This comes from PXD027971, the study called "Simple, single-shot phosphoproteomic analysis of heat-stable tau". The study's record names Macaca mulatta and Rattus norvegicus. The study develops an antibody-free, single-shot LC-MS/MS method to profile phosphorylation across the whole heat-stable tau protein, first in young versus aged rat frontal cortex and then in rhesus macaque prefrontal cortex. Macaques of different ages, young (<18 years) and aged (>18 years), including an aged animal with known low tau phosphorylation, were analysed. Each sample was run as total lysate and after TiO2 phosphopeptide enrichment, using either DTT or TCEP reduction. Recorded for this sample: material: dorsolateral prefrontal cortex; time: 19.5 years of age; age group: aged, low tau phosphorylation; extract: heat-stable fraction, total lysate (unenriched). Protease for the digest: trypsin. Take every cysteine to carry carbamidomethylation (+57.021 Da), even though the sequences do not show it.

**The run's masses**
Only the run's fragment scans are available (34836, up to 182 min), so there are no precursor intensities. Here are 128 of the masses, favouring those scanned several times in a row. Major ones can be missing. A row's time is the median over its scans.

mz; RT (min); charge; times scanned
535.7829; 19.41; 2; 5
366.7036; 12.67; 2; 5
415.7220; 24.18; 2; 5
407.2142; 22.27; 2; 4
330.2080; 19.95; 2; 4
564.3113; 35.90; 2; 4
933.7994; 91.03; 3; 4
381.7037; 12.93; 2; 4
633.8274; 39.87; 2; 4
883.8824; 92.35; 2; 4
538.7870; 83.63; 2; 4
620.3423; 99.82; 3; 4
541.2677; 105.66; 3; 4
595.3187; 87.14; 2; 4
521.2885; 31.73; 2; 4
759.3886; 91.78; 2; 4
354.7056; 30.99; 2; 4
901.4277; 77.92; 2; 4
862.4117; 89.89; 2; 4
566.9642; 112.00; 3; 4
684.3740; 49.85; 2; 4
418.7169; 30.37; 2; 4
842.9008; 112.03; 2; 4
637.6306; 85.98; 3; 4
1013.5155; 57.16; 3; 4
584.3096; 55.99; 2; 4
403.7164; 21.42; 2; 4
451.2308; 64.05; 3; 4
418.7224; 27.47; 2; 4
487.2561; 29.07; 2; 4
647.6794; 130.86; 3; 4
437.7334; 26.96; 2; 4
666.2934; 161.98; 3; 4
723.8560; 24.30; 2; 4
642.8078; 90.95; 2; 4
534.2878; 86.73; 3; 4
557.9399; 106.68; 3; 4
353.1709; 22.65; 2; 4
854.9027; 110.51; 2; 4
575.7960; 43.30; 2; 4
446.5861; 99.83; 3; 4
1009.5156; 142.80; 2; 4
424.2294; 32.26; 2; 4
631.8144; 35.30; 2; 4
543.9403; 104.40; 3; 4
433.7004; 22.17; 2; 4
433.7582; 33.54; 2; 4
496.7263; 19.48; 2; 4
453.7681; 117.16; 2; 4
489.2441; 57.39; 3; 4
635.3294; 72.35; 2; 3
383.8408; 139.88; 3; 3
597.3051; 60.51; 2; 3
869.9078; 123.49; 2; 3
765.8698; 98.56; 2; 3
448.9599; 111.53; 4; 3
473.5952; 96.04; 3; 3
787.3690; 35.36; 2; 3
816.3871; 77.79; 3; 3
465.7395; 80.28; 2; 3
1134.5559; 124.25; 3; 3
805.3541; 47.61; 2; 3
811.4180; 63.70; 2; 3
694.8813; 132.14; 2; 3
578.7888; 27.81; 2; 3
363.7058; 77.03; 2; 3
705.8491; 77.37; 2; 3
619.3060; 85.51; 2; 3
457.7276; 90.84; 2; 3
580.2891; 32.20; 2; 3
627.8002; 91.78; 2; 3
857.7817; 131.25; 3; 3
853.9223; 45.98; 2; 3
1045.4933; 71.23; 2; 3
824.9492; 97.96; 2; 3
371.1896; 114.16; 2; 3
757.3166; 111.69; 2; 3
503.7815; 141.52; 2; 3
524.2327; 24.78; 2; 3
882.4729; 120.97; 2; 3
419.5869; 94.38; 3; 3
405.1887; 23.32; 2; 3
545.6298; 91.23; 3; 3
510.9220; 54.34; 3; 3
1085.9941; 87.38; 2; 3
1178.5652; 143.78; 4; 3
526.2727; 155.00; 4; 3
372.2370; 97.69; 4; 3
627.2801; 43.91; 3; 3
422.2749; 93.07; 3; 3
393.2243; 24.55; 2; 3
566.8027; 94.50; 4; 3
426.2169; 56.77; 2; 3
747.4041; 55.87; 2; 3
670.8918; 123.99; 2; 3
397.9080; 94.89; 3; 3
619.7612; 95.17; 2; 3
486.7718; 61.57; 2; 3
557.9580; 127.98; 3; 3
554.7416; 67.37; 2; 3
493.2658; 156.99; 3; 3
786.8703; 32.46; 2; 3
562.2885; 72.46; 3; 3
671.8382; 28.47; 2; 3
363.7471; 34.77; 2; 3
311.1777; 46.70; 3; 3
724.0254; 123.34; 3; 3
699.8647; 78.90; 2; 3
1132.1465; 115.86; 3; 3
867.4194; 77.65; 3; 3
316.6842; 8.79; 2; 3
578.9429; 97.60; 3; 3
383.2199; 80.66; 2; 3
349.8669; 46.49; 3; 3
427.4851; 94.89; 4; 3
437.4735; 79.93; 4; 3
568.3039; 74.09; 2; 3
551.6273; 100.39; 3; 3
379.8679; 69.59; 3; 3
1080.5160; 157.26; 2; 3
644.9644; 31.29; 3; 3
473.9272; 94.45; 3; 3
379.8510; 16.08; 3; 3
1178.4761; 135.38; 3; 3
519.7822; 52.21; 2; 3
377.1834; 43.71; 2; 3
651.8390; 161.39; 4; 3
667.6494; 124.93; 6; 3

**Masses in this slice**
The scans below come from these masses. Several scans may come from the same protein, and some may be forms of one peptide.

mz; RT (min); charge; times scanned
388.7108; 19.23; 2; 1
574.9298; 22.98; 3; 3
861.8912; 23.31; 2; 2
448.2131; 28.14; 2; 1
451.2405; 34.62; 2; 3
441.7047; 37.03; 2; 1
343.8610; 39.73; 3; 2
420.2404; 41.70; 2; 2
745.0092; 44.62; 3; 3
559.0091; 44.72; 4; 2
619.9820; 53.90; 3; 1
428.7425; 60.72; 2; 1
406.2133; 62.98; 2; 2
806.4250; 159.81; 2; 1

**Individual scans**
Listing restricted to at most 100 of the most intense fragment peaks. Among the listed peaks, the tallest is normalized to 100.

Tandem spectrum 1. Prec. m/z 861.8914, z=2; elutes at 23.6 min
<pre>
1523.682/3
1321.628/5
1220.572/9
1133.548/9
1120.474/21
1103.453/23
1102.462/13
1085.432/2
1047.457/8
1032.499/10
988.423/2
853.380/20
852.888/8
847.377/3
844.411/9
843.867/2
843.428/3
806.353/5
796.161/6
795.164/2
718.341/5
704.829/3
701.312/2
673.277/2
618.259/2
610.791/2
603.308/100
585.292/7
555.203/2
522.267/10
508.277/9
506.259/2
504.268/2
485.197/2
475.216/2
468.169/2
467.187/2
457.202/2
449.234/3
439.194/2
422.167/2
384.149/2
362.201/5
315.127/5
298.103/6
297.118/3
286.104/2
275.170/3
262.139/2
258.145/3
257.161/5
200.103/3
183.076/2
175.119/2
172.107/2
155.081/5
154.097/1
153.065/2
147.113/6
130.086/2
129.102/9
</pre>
What each peak is: 603.308 y6; 1103.453 b11-NH3; 1120.474 b11; 853.380 prec-NH3++; 1102.462 b11-H2O; 1032.499 y10; 1220.572 y12; 129.102 y1-H2O; 1133.548 y11; 852.888 prec-H2O++; 585.292 y6-H2O; 298.103 b3-NH3; 147.113 y1; 718.341 y7; 362.201 y3; 1321.628 y13; 315.127 b3; 155.081 internal-PG; 257.161 y2-H2O; 847.377 y8; 258.145 y2-NH3; 297.118 b3-H2O; 275.170 y2; 704.829 y14++; 1523.682 y15; 200.103 b2; 449.234 y4; 384.149 b4-H2O; 506.259 y5; 183.076 b2-NH3; 988.423 b10-NH3; 130.086 y1-NH3; 457.202 internal-PGSSQ; 172.107 a2; 673.277 b7-H2O; 485.197 b5-H2O; 701.312 y7-NH3; 610.791 y12++
Suggested sequence: QADSTSTGKEDPGSSQK
How sure: very strong, 99%

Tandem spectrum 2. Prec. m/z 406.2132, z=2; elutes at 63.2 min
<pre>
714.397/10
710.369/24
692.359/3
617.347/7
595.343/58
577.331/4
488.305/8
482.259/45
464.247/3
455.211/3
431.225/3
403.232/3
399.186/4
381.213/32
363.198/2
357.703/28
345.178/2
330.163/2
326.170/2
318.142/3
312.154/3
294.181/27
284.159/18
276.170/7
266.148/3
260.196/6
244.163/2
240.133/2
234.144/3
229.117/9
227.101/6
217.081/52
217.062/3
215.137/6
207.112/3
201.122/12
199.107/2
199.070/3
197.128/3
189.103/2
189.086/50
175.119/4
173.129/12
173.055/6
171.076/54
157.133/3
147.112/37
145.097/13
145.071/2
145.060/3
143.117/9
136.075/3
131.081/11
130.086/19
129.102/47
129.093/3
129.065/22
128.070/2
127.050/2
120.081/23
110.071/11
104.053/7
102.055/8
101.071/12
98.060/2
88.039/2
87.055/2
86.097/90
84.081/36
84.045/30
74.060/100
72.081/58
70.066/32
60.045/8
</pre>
What each peak is: 74.060 a1; 86.097 Imm-L/I; 595.343 y5; 217.081 b2; 189.086 a2; 129.102 y1-H2O; 482.259 y4; 147.112 y1; 84.081 Imm-K-NH3; 381.213 y3; 294.181 y2; 710.369 y6; 120.081 Imm-F; 130.086 y1-NH3; 201.122 internal-DL-CO; 229.117 internal-DL; 60.045 Imm-S; 276.170 y2-H2O; 215.137 internal-LT; 577.331 y5-H2O; 197.128 internal-LT-H2O; 199.070 b2-H2O; 312.154 b3-H2O; 692.359 y6-H2O; 464.247 y4-H2O; 330.163 b3; 88.039 Imm-D; 363.198 y3-H2O
Suggested sequence: TDLTSFK
How sure: very strong, 99%

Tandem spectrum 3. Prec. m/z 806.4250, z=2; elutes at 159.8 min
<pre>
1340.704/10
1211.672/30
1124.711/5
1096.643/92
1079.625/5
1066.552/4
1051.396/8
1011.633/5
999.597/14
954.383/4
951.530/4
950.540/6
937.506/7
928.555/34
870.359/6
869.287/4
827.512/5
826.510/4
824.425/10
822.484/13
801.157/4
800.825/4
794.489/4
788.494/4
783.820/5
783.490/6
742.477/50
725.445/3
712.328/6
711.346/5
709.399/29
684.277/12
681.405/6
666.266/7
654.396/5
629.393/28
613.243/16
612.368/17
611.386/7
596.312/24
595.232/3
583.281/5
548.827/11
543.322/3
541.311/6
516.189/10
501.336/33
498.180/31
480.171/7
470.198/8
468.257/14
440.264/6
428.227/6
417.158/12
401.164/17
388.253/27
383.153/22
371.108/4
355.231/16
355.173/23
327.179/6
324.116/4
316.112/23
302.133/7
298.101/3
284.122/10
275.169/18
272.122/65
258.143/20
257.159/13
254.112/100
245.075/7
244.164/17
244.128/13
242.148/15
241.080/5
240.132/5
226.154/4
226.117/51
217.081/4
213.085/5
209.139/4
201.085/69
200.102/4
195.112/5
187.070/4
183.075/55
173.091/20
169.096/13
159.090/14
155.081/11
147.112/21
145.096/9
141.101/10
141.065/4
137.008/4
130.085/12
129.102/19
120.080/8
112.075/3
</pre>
What each peak is: 254.112 b3-H2O; 1096.643 y9; 201.085 b2; 272.122 b3; 183.075 b2-H2O; 742.477 y6; 928.555 y7; 501.336 y4; 498.180 b5-H2O; 1211.672 y10; 709.399 internal-PAWLQL; 629.393 y5; 388.253 y3; 596.312 internal-PAWLQ; 355.173 internal-PAW; 316.112 internal-AED; 383.153 b4-H2O; 147.112 y1; 258.143 y2-NH3; 173.091 a2; 129.102 y1-H2O; 275.169 y2; 401.164 b4; 612.368 y5-NH3; 613.243 b6; 355.231 internal-LQL; 242.148 internal-LQ; 999.597 y8; 159.090 Imm-W; 468.257 internal-PAWL; 169.096 internal-PA; 244.128 a3; 257.159 y2-H2O; 684.277 b7; 417.158 internal-TAED; 130.085 y1-NH3; 548.827 y9++; 284.122 internal-DPA; 141.101 internal-PA-CO; 1340.704 y11; 516.189 b5; 470.198 internal-DPAW; 245.075 internal-ED; 302.133 internal-TAE; 666.266 b7-H2O; 428.227 internal-WLQ; 870.359 b8; 541.311 internal-WLQL; 213.085 internal-DP; 1079.625 y9-NH3; 217.081 internal-ED-CO; 298.101 internal-AED-H2O; 725.445 y6-NH3; 595.232 b6-H2O
Suggested sequence: [+42.0106]-GTAEDPAWLQLLQK
How sure: very strong, 99%

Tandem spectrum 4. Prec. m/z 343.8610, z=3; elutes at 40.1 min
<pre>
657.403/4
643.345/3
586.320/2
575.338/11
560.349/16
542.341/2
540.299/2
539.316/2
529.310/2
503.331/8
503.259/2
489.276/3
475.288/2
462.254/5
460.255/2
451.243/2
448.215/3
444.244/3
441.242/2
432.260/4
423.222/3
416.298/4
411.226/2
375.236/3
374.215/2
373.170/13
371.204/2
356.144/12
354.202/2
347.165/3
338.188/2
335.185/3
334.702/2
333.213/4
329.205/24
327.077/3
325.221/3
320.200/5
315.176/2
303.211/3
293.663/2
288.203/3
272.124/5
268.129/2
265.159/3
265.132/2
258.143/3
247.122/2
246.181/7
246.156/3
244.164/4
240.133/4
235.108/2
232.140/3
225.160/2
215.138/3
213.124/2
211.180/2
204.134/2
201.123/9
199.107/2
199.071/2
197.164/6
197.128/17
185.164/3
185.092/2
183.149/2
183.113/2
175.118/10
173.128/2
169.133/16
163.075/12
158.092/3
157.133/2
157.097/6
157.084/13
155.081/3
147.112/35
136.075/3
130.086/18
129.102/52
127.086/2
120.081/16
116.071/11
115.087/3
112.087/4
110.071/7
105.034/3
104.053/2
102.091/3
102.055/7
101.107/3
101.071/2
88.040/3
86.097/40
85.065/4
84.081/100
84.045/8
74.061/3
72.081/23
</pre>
What each peak is: 84.081 Imm-K-NH3; 129.102 y1-H2O; 86.097 Imm-L/I; 147.112 y1; 329.205 y6++; 130.086 y1-NH3; 560.349 y5; 373.170 b3; 356.144 b3-NH3; 503.331 y4; 84.045 Imm-E-H2O; 102.055 Imm-E; 320.200 y6-H2O++; 657.403 y6; 416.298 y3; 240.133 b2-H2O; 112.087 Imm-R-NH3; 74.061 y1++; 258.143 b2; 101.107 a1; 303.211 y2; 88.040 Imm-D; 542.341 y5-H2O; 451.243 y8++; 338.188 prec-NH3+++
Suggested sequence: KEDPGSLRK
How sure: very strong, 99%

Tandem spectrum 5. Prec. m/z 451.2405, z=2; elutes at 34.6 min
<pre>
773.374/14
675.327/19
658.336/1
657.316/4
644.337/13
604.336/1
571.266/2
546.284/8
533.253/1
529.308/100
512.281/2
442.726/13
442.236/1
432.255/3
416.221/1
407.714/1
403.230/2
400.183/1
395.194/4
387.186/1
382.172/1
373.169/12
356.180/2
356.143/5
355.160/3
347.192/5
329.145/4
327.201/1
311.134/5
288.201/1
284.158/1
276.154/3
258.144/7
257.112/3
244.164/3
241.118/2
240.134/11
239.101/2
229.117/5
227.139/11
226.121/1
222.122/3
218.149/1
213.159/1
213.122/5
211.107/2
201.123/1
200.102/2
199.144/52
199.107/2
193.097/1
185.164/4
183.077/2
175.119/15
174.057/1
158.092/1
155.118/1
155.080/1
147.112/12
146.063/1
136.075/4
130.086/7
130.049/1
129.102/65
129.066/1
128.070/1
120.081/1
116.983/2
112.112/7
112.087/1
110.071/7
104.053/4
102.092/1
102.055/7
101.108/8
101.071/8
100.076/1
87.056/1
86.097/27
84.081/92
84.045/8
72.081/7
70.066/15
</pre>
Against scan 4, this peptide measures about 128.09 Da lighter. Shared peaks include that scan's b2 and b3. Moved by the same mass, divided by the ion's charge: scan 4's y2 to 175.119 (y1 here), y3 to 288.201 (y2 here), y5 to 432.255 (y4 here), y6 to 529.308 (y5 here), y8++ to 387.186 (y7++ here).
What each peak is: 529.308 y5; 84.081 Imm-K-NH3; 86.097 Imm-L/I; 70.066 Imm-P; 175.119 y1; 773.374 y7; 442.726 prec-NH3++; 644.337 y6; 373.169 b3; 240.134 b2-H2O; 101.108 a1; 84.045 Imm-E-H2O; 258.144 b2; 102.055 Imm-E; 356.143 b3-NH3; 432.255 y4; 355.160 b3-H2O; 241.118 b2-NH3; 512.281 y5-NH3; 112.087 Imm-R-NH3; 158.092 y1-NH3; 387.186 y7++; 442.236 prec-H2O++; 288.201 y2
Suggested sequence: KEDPGSLR
How sure: very strong, 99%

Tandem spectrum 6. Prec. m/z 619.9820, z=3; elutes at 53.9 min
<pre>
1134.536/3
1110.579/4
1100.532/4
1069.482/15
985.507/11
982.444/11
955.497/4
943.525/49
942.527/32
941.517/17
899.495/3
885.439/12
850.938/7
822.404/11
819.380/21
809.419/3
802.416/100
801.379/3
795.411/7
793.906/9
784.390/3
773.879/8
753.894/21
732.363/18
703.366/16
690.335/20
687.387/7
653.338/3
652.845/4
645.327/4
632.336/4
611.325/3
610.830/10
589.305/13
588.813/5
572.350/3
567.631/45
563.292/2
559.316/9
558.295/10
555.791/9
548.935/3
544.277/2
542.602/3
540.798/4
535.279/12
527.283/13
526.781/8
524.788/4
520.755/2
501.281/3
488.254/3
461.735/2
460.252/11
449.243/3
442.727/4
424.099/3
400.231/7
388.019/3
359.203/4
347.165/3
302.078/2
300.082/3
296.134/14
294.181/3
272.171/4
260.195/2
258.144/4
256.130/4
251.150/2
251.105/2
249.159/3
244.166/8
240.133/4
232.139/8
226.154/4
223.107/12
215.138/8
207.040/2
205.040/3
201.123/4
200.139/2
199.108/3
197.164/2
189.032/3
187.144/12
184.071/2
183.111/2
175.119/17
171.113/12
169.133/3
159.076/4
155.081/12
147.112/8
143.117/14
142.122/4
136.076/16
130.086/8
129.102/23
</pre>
What each peak is: 732.363 y8; 175.119 y1; 187.144 a2; 822.404 y18++; 985.507 y11; 558.295 y6; 215.138 b2; 773.879 y17++; 400.231 y4; 645.327 y7; 272.171 y2; 1100.532 y12; 501.281 y5; 294.181 b3-H2O
Suggested sequence: LTPGSSSKN[+0.9840]GPVSSGTGAPR
How sure: strong, 90%

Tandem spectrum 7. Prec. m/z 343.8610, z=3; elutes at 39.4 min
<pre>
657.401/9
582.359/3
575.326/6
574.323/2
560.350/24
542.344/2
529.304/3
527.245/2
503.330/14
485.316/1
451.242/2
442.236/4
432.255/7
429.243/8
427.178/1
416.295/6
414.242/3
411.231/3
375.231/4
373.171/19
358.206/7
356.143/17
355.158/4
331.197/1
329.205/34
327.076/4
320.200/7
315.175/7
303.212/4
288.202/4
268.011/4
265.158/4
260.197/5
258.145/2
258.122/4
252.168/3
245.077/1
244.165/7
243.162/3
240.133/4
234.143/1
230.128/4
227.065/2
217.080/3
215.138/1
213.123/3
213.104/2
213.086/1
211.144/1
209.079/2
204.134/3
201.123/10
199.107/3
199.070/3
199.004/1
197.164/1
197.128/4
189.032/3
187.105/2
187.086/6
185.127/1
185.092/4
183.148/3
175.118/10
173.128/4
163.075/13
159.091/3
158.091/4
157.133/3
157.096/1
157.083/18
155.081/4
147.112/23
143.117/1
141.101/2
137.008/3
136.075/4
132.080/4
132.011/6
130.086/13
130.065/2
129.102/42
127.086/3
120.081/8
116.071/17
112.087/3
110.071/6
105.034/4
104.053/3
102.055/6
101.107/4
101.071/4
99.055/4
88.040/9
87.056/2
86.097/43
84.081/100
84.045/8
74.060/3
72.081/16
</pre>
The same precursor as scan 4. Recurring here: that scan's y1++, y2, y3, y4, y5, y6, y6++ and y8++.
What each peak is: 84.081 Imm-K-NH3; 86.097 Imm-L/I; 129.102 y1-H2O; 329.205 y6++; 560.350 y5; 147.112 y1; 373.171 b3; 356.143 b3-NH3; 503.330 y4; 130.086 y1-NH3; 657.401 y6; 88.040 Imm-D; 84.045 Imm-E-H2O; 320.200 y6-H2O++; 416.295 y3; 187.086 b3++; 102.055 Imm-E; 101.107 a1; 240.133 b2-H2O; 303.212 y2; 355.158 b3-H2O; 442.236 b8++; 112.087 Imm-R-NH3; 252.168 y4++; 74.060 y1++; 243.162 y4-H2O++; 414.242 internal-GSLR; 542.344 y5-H2O; 451.242 y8++; 258.145 b2; 527.245 b5; 485.316 y4-H2O
Suggested sequence: KEDPGSLRK
How sure: very strong, 99%

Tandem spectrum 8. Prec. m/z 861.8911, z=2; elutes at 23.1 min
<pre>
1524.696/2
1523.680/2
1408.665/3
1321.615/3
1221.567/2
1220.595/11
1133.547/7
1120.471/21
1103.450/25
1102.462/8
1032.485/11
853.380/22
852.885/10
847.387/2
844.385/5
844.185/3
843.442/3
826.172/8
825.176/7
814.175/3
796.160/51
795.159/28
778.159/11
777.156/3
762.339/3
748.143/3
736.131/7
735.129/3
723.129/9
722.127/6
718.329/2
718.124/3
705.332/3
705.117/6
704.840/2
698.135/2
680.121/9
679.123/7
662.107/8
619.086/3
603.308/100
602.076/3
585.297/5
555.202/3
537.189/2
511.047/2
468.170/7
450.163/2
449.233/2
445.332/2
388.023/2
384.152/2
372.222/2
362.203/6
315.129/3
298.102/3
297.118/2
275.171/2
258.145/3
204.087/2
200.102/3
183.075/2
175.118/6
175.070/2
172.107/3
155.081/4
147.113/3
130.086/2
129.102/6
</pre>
The same precursor as scan 1. Recurring here: scan 1's y7, y8, y10, y11, y12, y13, y14++ and y15.
What each peak is: 603.308 y6; 1103.450 b11-NH3; 853.380 prec-NH3++; 1120.471 b11; 1220.595 y12; 1032.485 y10; 852.885 prec-H2O++; 1102.462 b11-H2O; 1133.547 y11; 129.102 y1-H2O; 362.203 y3; 585.297 y6-H2O; 155.081 internal-PG; 762.339 y15++; 1321.615 y13; 147.113 y1; 258.145 y2-NH3; 200.102 b2; 1408.665 y14; 298.102 b3-NH3; 172.107 a2; 315.129 b3; 297.118 b3-H2O; 449.233 y4; 718.329 y7; 704.840 y14++; 1524.696 y15 M+1; 384.152 b4-H2O; 847.387 y8; 1523.680 y15; 130.086 y1-NH3; 183.075 b2-NH3; 275.171 y2; 175.070 internal-SS
Suggested sequence: QADSTSTGKEDPGSSQK
How sure: very strong, 99%

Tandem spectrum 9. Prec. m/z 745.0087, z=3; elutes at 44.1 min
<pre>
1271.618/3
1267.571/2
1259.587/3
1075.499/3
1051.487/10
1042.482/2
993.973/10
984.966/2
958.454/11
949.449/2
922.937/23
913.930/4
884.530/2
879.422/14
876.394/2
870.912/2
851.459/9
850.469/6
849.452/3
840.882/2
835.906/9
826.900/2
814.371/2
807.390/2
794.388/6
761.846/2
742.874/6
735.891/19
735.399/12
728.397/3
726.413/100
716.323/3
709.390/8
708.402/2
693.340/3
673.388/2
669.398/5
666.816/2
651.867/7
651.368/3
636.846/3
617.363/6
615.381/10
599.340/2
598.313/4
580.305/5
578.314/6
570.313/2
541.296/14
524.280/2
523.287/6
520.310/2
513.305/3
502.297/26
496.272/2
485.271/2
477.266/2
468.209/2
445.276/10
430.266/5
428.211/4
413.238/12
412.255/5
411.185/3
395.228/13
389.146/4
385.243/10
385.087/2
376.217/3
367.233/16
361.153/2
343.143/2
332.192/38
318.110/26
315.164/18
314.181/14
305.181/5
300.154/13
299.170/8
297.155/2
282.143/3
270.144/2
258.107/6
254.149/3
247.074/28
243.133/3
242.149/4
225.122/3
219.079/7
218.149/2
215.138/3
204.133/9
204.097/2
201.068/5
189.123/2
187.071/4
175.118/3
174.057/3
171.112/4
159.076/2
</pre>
What each peak is: 247.074 b2; 318.110 b3; 922.937 y19++; 879.422 y18++; 958.454 y20++; 993.973 y21++; 1051.487 y22++; 835.906 y17++; 219.079 a2; 578.314 y6; 742.874 y15++; 258.107 internal-DAA; 794.388 y8; 305.181 y3; 913.930 y19-H2O++; 389.146 b4; 1271.618 y13; 693.340 y7; 376.217 y4; 1075.499 y11; 218.149 y2; 870.912 y18-NH3++; 949.449 y20-H2O++; 984.966 y21-H2O++; 826.900 y17-H2O++; 807.390 y16++; 1042.482 y22-H2O++; 361.153 a4; 477.266 y5
Suggested sequence: MDAASSGEGRPVSGHTDTTASAK
How sure: very strong, 99%

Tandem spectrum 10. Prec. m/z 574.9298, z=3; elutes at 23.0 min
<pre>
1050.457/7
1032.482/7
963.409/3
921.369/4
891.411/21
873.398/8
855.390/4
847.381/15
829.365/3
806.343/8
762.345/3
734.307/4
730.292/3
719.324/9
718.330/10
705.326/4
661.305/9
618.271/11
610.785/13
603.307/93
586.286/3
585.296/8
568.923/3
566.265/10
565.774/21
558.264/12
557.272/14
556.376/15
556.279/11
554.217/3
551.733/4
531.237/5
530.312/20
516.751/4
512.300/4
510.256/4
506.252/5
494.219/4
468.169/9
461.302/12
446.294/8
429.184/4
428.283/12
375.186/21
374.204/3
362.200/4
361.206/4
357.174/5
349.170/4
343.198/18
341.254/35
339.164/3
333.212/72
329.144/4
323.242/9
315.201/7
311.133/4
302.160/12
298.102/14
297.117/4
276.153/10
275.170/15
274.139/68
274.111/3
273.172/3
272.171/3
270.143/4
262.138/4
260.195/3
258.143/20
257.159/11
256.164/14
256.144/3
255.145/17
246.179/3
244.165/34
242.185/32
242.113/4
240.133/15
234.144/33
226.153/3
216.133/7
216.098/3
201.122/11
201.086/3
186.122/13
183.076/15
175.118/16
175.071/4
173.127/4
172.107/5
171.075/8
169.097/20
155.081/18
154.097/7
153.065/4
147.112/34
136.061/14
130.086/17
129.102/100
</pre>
The same neutral mass as scan 8, at another charge and at about the same time. The peaks in common include scan 8's y1, y2, y3, y6, y7, y8, y10 and y15++.
What each peak is: 129.102 y1-H2O; 603.307 y6; 147.112 y1; 258.143 y2-NH3; 130.086 y1-NH3; 847.381 y8; 183.076 b2-NH3; 275.170 y2; 298.102 b3-NH3; 610.785 y12++; 302.160 y6++; 558.264 y11-H2O++; 257.159 y2-H2O; 718.330 y7; 661.305 y13++; 585.296 y6-H2O; 1032.482 y10; 506.252 y5; 172.107 a2; 329.144 internal-PGSS; 242.113 internal-PGS; 297.117 b3-H2O; 516.751 y10++; 551.733 b11-H2O++; 362.200 y3; 494.219 b10-H2O++; 762.345 y15++; 730.292 b8-H2O; 586.286 y6-NH3; 568.923 prec-H2O+++; 829.365 y8-H2O; 374.204 internal-STGK
Suggested sequence: QADSTSTGKEDPGSSQK
How sure: very strong, 99%

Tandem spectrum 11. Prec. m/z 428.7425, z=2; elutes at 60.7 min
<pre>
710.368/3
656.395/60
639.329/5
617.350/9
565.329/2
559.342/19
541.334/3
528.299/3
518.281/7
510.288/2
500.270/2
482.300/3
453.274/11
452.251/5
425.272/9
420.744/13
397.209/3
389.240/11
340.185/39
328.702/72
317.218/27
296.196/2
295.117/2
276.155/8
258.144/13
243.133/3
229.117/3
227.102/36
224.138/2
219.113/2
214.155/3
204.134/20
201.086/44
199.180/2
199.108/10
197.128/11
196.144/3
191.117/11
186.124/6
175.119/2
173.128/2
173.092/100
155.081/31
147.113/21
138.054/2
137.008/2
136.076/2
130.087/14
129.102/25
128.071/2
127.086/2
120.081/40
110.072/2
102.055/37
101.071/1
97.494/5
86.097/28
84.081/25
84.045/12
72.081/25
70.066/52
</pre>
What each peak is: 173.092 a2; 328.702 y6++; 656.395 y6; 70.066 Imm-P; 201.086 b2; 340.185 internal-PEI; 102.055 Imm-E; 227.102 internal-EP; 86.097 Imm-L/I; 317.218 y3; 129.102 y1-H2O; 84.081 Imm-K-NH3; 147.113 y1; 204.134 y2; 559.342 y5; 130.087 y1-NH3; 84.045 Imm-E-H2O; 199.108 internal-EP-CO; 186.124 y2-H2O; 710.368 b7; 243.133 internal-EI; 541.334 y5-H2O; 510.288 internal-PEILG
Suggested sequence: AEPEILGK
How sure: strong, 95%

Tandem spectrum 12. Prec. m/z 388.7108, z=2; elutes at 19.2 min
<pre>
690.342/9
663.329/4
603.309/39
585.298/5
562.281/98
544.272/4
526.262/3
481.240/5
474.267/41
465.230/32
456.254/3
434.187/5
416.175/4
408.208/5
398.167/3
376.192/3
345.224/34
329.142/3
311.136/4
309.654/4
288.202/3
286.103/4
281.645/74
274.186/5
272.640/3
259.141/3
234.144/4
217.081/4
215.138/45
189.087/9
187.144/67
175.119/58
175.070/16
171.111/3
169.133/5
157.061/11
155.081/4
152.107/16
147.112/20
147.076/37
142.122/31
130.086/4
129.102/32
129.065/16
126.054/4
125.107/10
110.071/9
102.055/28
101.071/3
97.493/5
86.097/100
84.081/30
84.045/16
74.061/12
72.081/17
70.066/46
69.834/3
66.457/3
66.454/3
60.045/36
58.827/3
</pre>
What each peak is: 86.097 Imm-L/I; 562.281 y6; 281.645 y6++; 187.144 a2; 70.066 Imm-P; 215.138 b2; 60.045 Imm-S; 465.230 y5; 129.102 y1-H2O; 84.081 Imm-K-NH3; 147.112 y1; 74.061 Imm-T; 408.208 y4; 663.329 y7; 234.144 y2; 130.086 y1-NH3; 416.175 internal-PGSSS; 544.272 y6-H2O; 155.081 internal-PG; 272.640 y6-H2O++; 329.142 internal-PGSS
Suggested sequence: LTPGSSSK
How sure: very strong, 99%
Probable second peptide in the scan: SSEEAVR, charge 2, m/z 389.19; its peaks: 175.070 b2; 175.119 y1; 274.186 y2; 345.224 y3; 474.267 y4; 603.309 y5; 690.342 y6

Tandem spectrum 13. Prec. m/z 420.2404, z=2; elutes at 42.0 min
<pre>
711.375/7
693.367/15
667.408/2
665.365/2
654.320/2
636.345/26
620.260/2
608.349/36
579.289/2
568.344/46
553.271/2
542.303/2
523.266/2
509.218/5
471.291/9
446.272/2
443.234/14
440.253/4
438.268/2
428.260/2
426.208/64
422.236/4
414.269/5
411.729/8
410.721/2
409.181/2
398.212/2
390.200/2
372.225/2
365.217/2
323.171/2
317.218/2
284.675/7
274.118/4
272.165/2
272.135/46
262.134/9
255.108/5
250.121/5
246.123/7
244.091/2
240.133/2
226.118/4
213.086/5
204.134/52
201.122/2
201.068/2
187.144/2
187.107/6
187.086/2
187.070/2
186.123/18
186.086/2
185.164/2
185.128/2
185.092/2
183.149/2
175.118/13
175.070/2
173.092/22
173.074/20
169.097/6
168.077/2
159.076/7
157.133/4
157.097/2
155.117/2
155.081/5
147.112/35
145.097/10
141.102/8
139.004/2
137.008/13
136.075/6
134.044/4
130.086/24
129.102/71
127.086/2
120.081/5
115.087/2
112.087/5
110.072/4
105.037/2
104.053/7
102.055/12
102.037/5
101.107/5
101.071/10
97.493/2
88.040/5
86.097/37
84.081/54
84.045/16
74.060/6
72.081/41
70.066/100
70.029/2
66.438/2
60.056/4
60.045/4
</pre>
What each peak is: 70.066 Imm-P; 129.102 y1-H2O; 426.208 b4; 84.081 Imm-K-NH3; 204.134 y2; 272.135 b2; 568.344 y6; 86.097 Imm-L/I; 608.349 a6; 147.112 y1; 636.345 b6; 130.086 y1-NH3; 186.123 y2-H2O; 693.367 b7; 471.291 y5; 262.134 b5++; 411.729 prec-NH3++; 284.675 y6++; 187.107 y2-NH3; 255.108 b2-NH3; 101.107 Imm-K; 88.040 Imm-D; 414.269 y4; 213.086 internal-DP; 155.081 internal-PG; 112.087 Imm-R-NH3; 422.236 internal-PGPLG; 127.086 internal-PG-CO; 317.218 y3; 365.217 internal-PGPL; 665.365 y7-H2O; 398.212 a4; 523.266 b5; 185.092 internal-DP-CO; 409.181 b4-NH3
Suggested sequence: RDPGPLGK
How sure: very strong, 99%

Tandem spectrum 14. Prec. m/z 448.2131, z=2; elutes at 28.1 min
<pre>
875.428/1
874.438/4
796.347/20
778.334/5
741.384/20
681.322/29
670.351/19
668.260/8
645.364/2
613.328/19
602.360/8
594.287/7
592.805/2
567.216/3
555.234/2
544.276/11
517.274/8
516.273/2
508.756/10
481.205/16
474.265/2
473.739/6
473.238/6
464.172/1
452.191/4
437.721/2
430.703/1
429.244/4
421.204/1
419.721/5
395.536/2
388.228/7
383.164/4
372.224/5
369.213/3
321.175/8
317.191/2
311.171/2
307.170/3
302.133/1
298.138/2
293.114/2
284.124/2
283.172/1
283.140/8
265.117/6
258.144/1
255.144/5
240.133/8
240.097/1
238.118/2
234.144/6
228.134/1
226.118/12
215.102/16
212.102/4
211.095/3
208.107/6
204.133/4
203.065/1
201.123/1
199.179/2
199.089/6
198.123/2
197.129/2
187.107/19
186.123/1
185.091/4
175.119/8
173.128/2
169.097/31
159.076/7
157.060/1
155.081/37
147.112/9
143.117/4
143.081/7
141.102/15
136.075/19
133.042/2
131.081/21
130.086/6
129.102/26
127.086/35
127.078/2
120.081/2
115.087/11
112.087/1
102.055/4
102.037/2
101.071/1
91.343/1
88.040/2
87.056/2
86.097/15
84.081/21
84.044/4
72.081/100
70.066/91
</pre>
What each peak is: 72.081 Imm-V; 681.322 y6; 129.102 y1-H2O; 84.081 Imm-K-NH3; 796.347 y7; 187.107 a2; 215.102 b2; 481.205 y4; 86.097 Imm-L/I; 147.112 y1; 321.175 y3; 594.287 y5; 234.144 y2; 130.086 y1-NH3; 778.334 y7-H2O; 133.042 Imm-C(cam); 88.040 Imm-D; 284.124 b3-H2O; 302.133 b3
Suggested sequence: VDSLCSSK
How sure: very strong, 99%
Probable second peptide in the scan: GPAGPSGPAGK, charge 2, m/z 448.24; its peaks: 155.081 b2; 204.133 y2; 226.118 b3; 283.140 b4; 372.224 y4; 429.244 y5; 516.273 y6; 613.328 y7; 670.351 y8; 741.384 y9

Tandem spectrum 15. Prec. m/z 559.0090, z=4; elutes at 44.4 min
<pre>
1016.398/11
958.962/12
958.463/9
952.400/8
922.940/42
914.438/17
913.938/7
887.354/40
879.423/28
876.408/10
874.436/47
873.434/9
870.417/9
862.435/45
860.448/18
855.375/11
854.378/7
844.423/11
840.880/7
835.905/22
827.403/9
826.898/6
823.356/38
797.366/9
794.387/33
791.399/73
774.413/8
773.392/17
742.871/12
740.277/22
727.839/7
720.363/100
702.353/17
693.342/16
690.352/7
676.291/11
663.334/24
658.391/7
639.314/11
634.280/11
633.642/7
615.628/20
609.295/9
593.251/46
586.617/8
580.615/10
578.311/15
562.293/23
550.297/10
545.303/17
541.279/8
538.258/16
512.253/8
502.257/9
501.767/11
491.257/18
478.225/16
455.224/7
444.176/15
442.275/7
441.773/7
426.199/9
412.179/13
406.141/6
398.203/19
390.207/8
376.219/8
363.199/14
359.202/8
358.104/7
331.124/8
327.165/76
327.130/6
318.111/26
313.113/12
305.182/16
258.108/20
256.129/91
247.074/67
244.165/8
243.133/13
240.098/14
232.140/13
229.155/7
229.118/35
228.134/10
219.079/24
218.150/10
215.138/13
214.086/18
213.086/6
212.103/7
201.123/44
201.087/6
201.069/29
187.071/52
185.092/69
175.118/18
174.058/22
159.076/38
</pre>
The same neutral mass as scan 9, in a different charge state and at about the same time. Recurring here: that scan's y6, y7, y8, y15++, y17++, y18++, y19++ and y20++.
What each peak is: 247.074 b2; 201.123 y2-NH3; 922.940 y19++; 794.387 y8; 879.423 y18++; 318.111 b3; 219.079 a2; 835.905 y17++; 615.628 y19+++; 258.108 internal-DAA; 305.182 y3; 693.342 y7; 538.258 y11++; 578.311 y6; 958.962 y20++ M+1; 742.871 y15++; 639.314 y20+++; 218.150 y2; 870.417 y18-H2O++; 958.463 y20++; 827.403 y17-H2O++ M+1; 586.617 y18+++; 331.124 internal-SGEG; 376.219 y4; 913.938 y19-H2O++; 826.898 y17-H2O++
Suggested sequence: MDAASSGEGRPVSGHTDTTASAK
How sure: very strong, 99%

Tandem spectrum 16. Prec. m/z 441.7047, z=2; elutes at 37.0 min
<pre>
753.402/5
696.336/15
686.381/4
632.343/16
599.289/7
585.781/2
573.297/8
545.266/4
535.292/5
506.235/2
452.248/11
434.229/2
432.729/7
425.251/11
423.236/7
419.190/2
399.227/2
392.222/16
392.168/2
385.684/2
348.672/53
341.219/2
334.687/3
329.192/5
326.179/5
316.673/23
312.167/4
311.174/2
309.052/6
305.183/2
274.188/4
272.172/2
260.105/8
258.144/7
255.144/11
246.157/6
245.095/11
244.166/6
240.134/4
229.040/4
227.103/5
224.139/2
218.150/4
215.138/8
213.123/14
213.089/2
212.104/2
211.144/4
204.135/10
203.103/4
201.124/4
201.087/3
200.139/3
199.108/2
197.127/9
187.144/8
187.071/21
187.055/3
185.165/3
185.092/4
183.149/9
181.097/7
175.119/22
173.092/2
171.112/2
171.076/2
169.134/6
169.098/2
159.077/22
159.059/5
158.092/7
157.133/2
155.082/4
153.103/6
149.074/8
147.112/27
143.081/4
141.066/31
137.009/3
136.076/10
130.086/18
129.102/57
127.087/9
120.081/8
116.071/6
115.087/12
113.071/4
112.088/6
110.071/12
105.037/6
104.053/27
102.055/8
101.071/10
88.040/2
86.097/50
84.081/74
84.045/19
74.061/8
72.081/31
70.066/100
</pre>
What each peak is: 70.066 Imm-P; 84.081 Imm-K-NH3; 129.102 y1-H2O; 348.672 y6++; 104.053 Imm-M; 147.112 y1; 316.673 y6-CH4SO++; 159.077 a2; 187.071 b2; 130.086 y1-NH3; 632.343 y6-CH4SO; 696.336 y6; 452.248 y4; 204.135 y2; 120.081 Imm-F; 74.061 Imm-T; 599.289 y5; 305.183 y3; 88.040 Imm-D
Suggested sequence: ADPM[+15.9949]FTGK
How sure: very strong, 99%

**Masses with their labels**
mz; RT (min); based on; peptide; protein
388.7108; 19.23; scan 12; LTPGSSSK; GPRIN1
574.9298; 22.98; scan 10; QADSTSTGKEDPGSSQK; GPRIN1
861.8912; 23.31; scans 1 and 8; QADSTSTGKEDPGSSQK; GPRIN1
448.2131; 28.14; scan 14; VDSLCSSK; GPRIN1
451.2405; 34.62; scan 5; KEDPGSLR; a variant or close relative of GPRIN1
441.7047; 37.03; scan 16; ADPM[+15.9949]FTGK; GPRIN1
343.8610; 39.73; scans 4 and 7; KEDPGSLRK; a variant or close relative of GPRIN1
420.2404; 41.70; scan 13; RDPGPLGK; a variant or close relative of GPRIN1
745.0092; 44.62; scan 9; MDAASSGEGRPVSGHTDTTASAK; GPRIN1
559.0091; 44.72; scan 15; MDAASSGEGRPVSGHTDTTASAK; GPRIN1
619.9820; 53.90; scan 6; LTPGSSSKN[+0.9840]GPVSSGTGAPR; GPRIN1
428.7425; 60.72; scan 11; AEPEILGK; GPRIN1
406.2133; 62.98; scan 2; TDLTSFK; GPRIN1
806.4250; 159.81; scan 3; [+42.0106]-GTAEDPAWLQLLQK; GPRIN1

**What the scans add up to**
- Scans 1, 2, 3, 4, 5, 6, 7, 8, 9, 10, 11, 12, 13, 14, 15 and 16: 12 peptides of G protein regulated inducer of neurite outgrowth 1 (GPRIN1, F6Z5B6) or of its close relatives.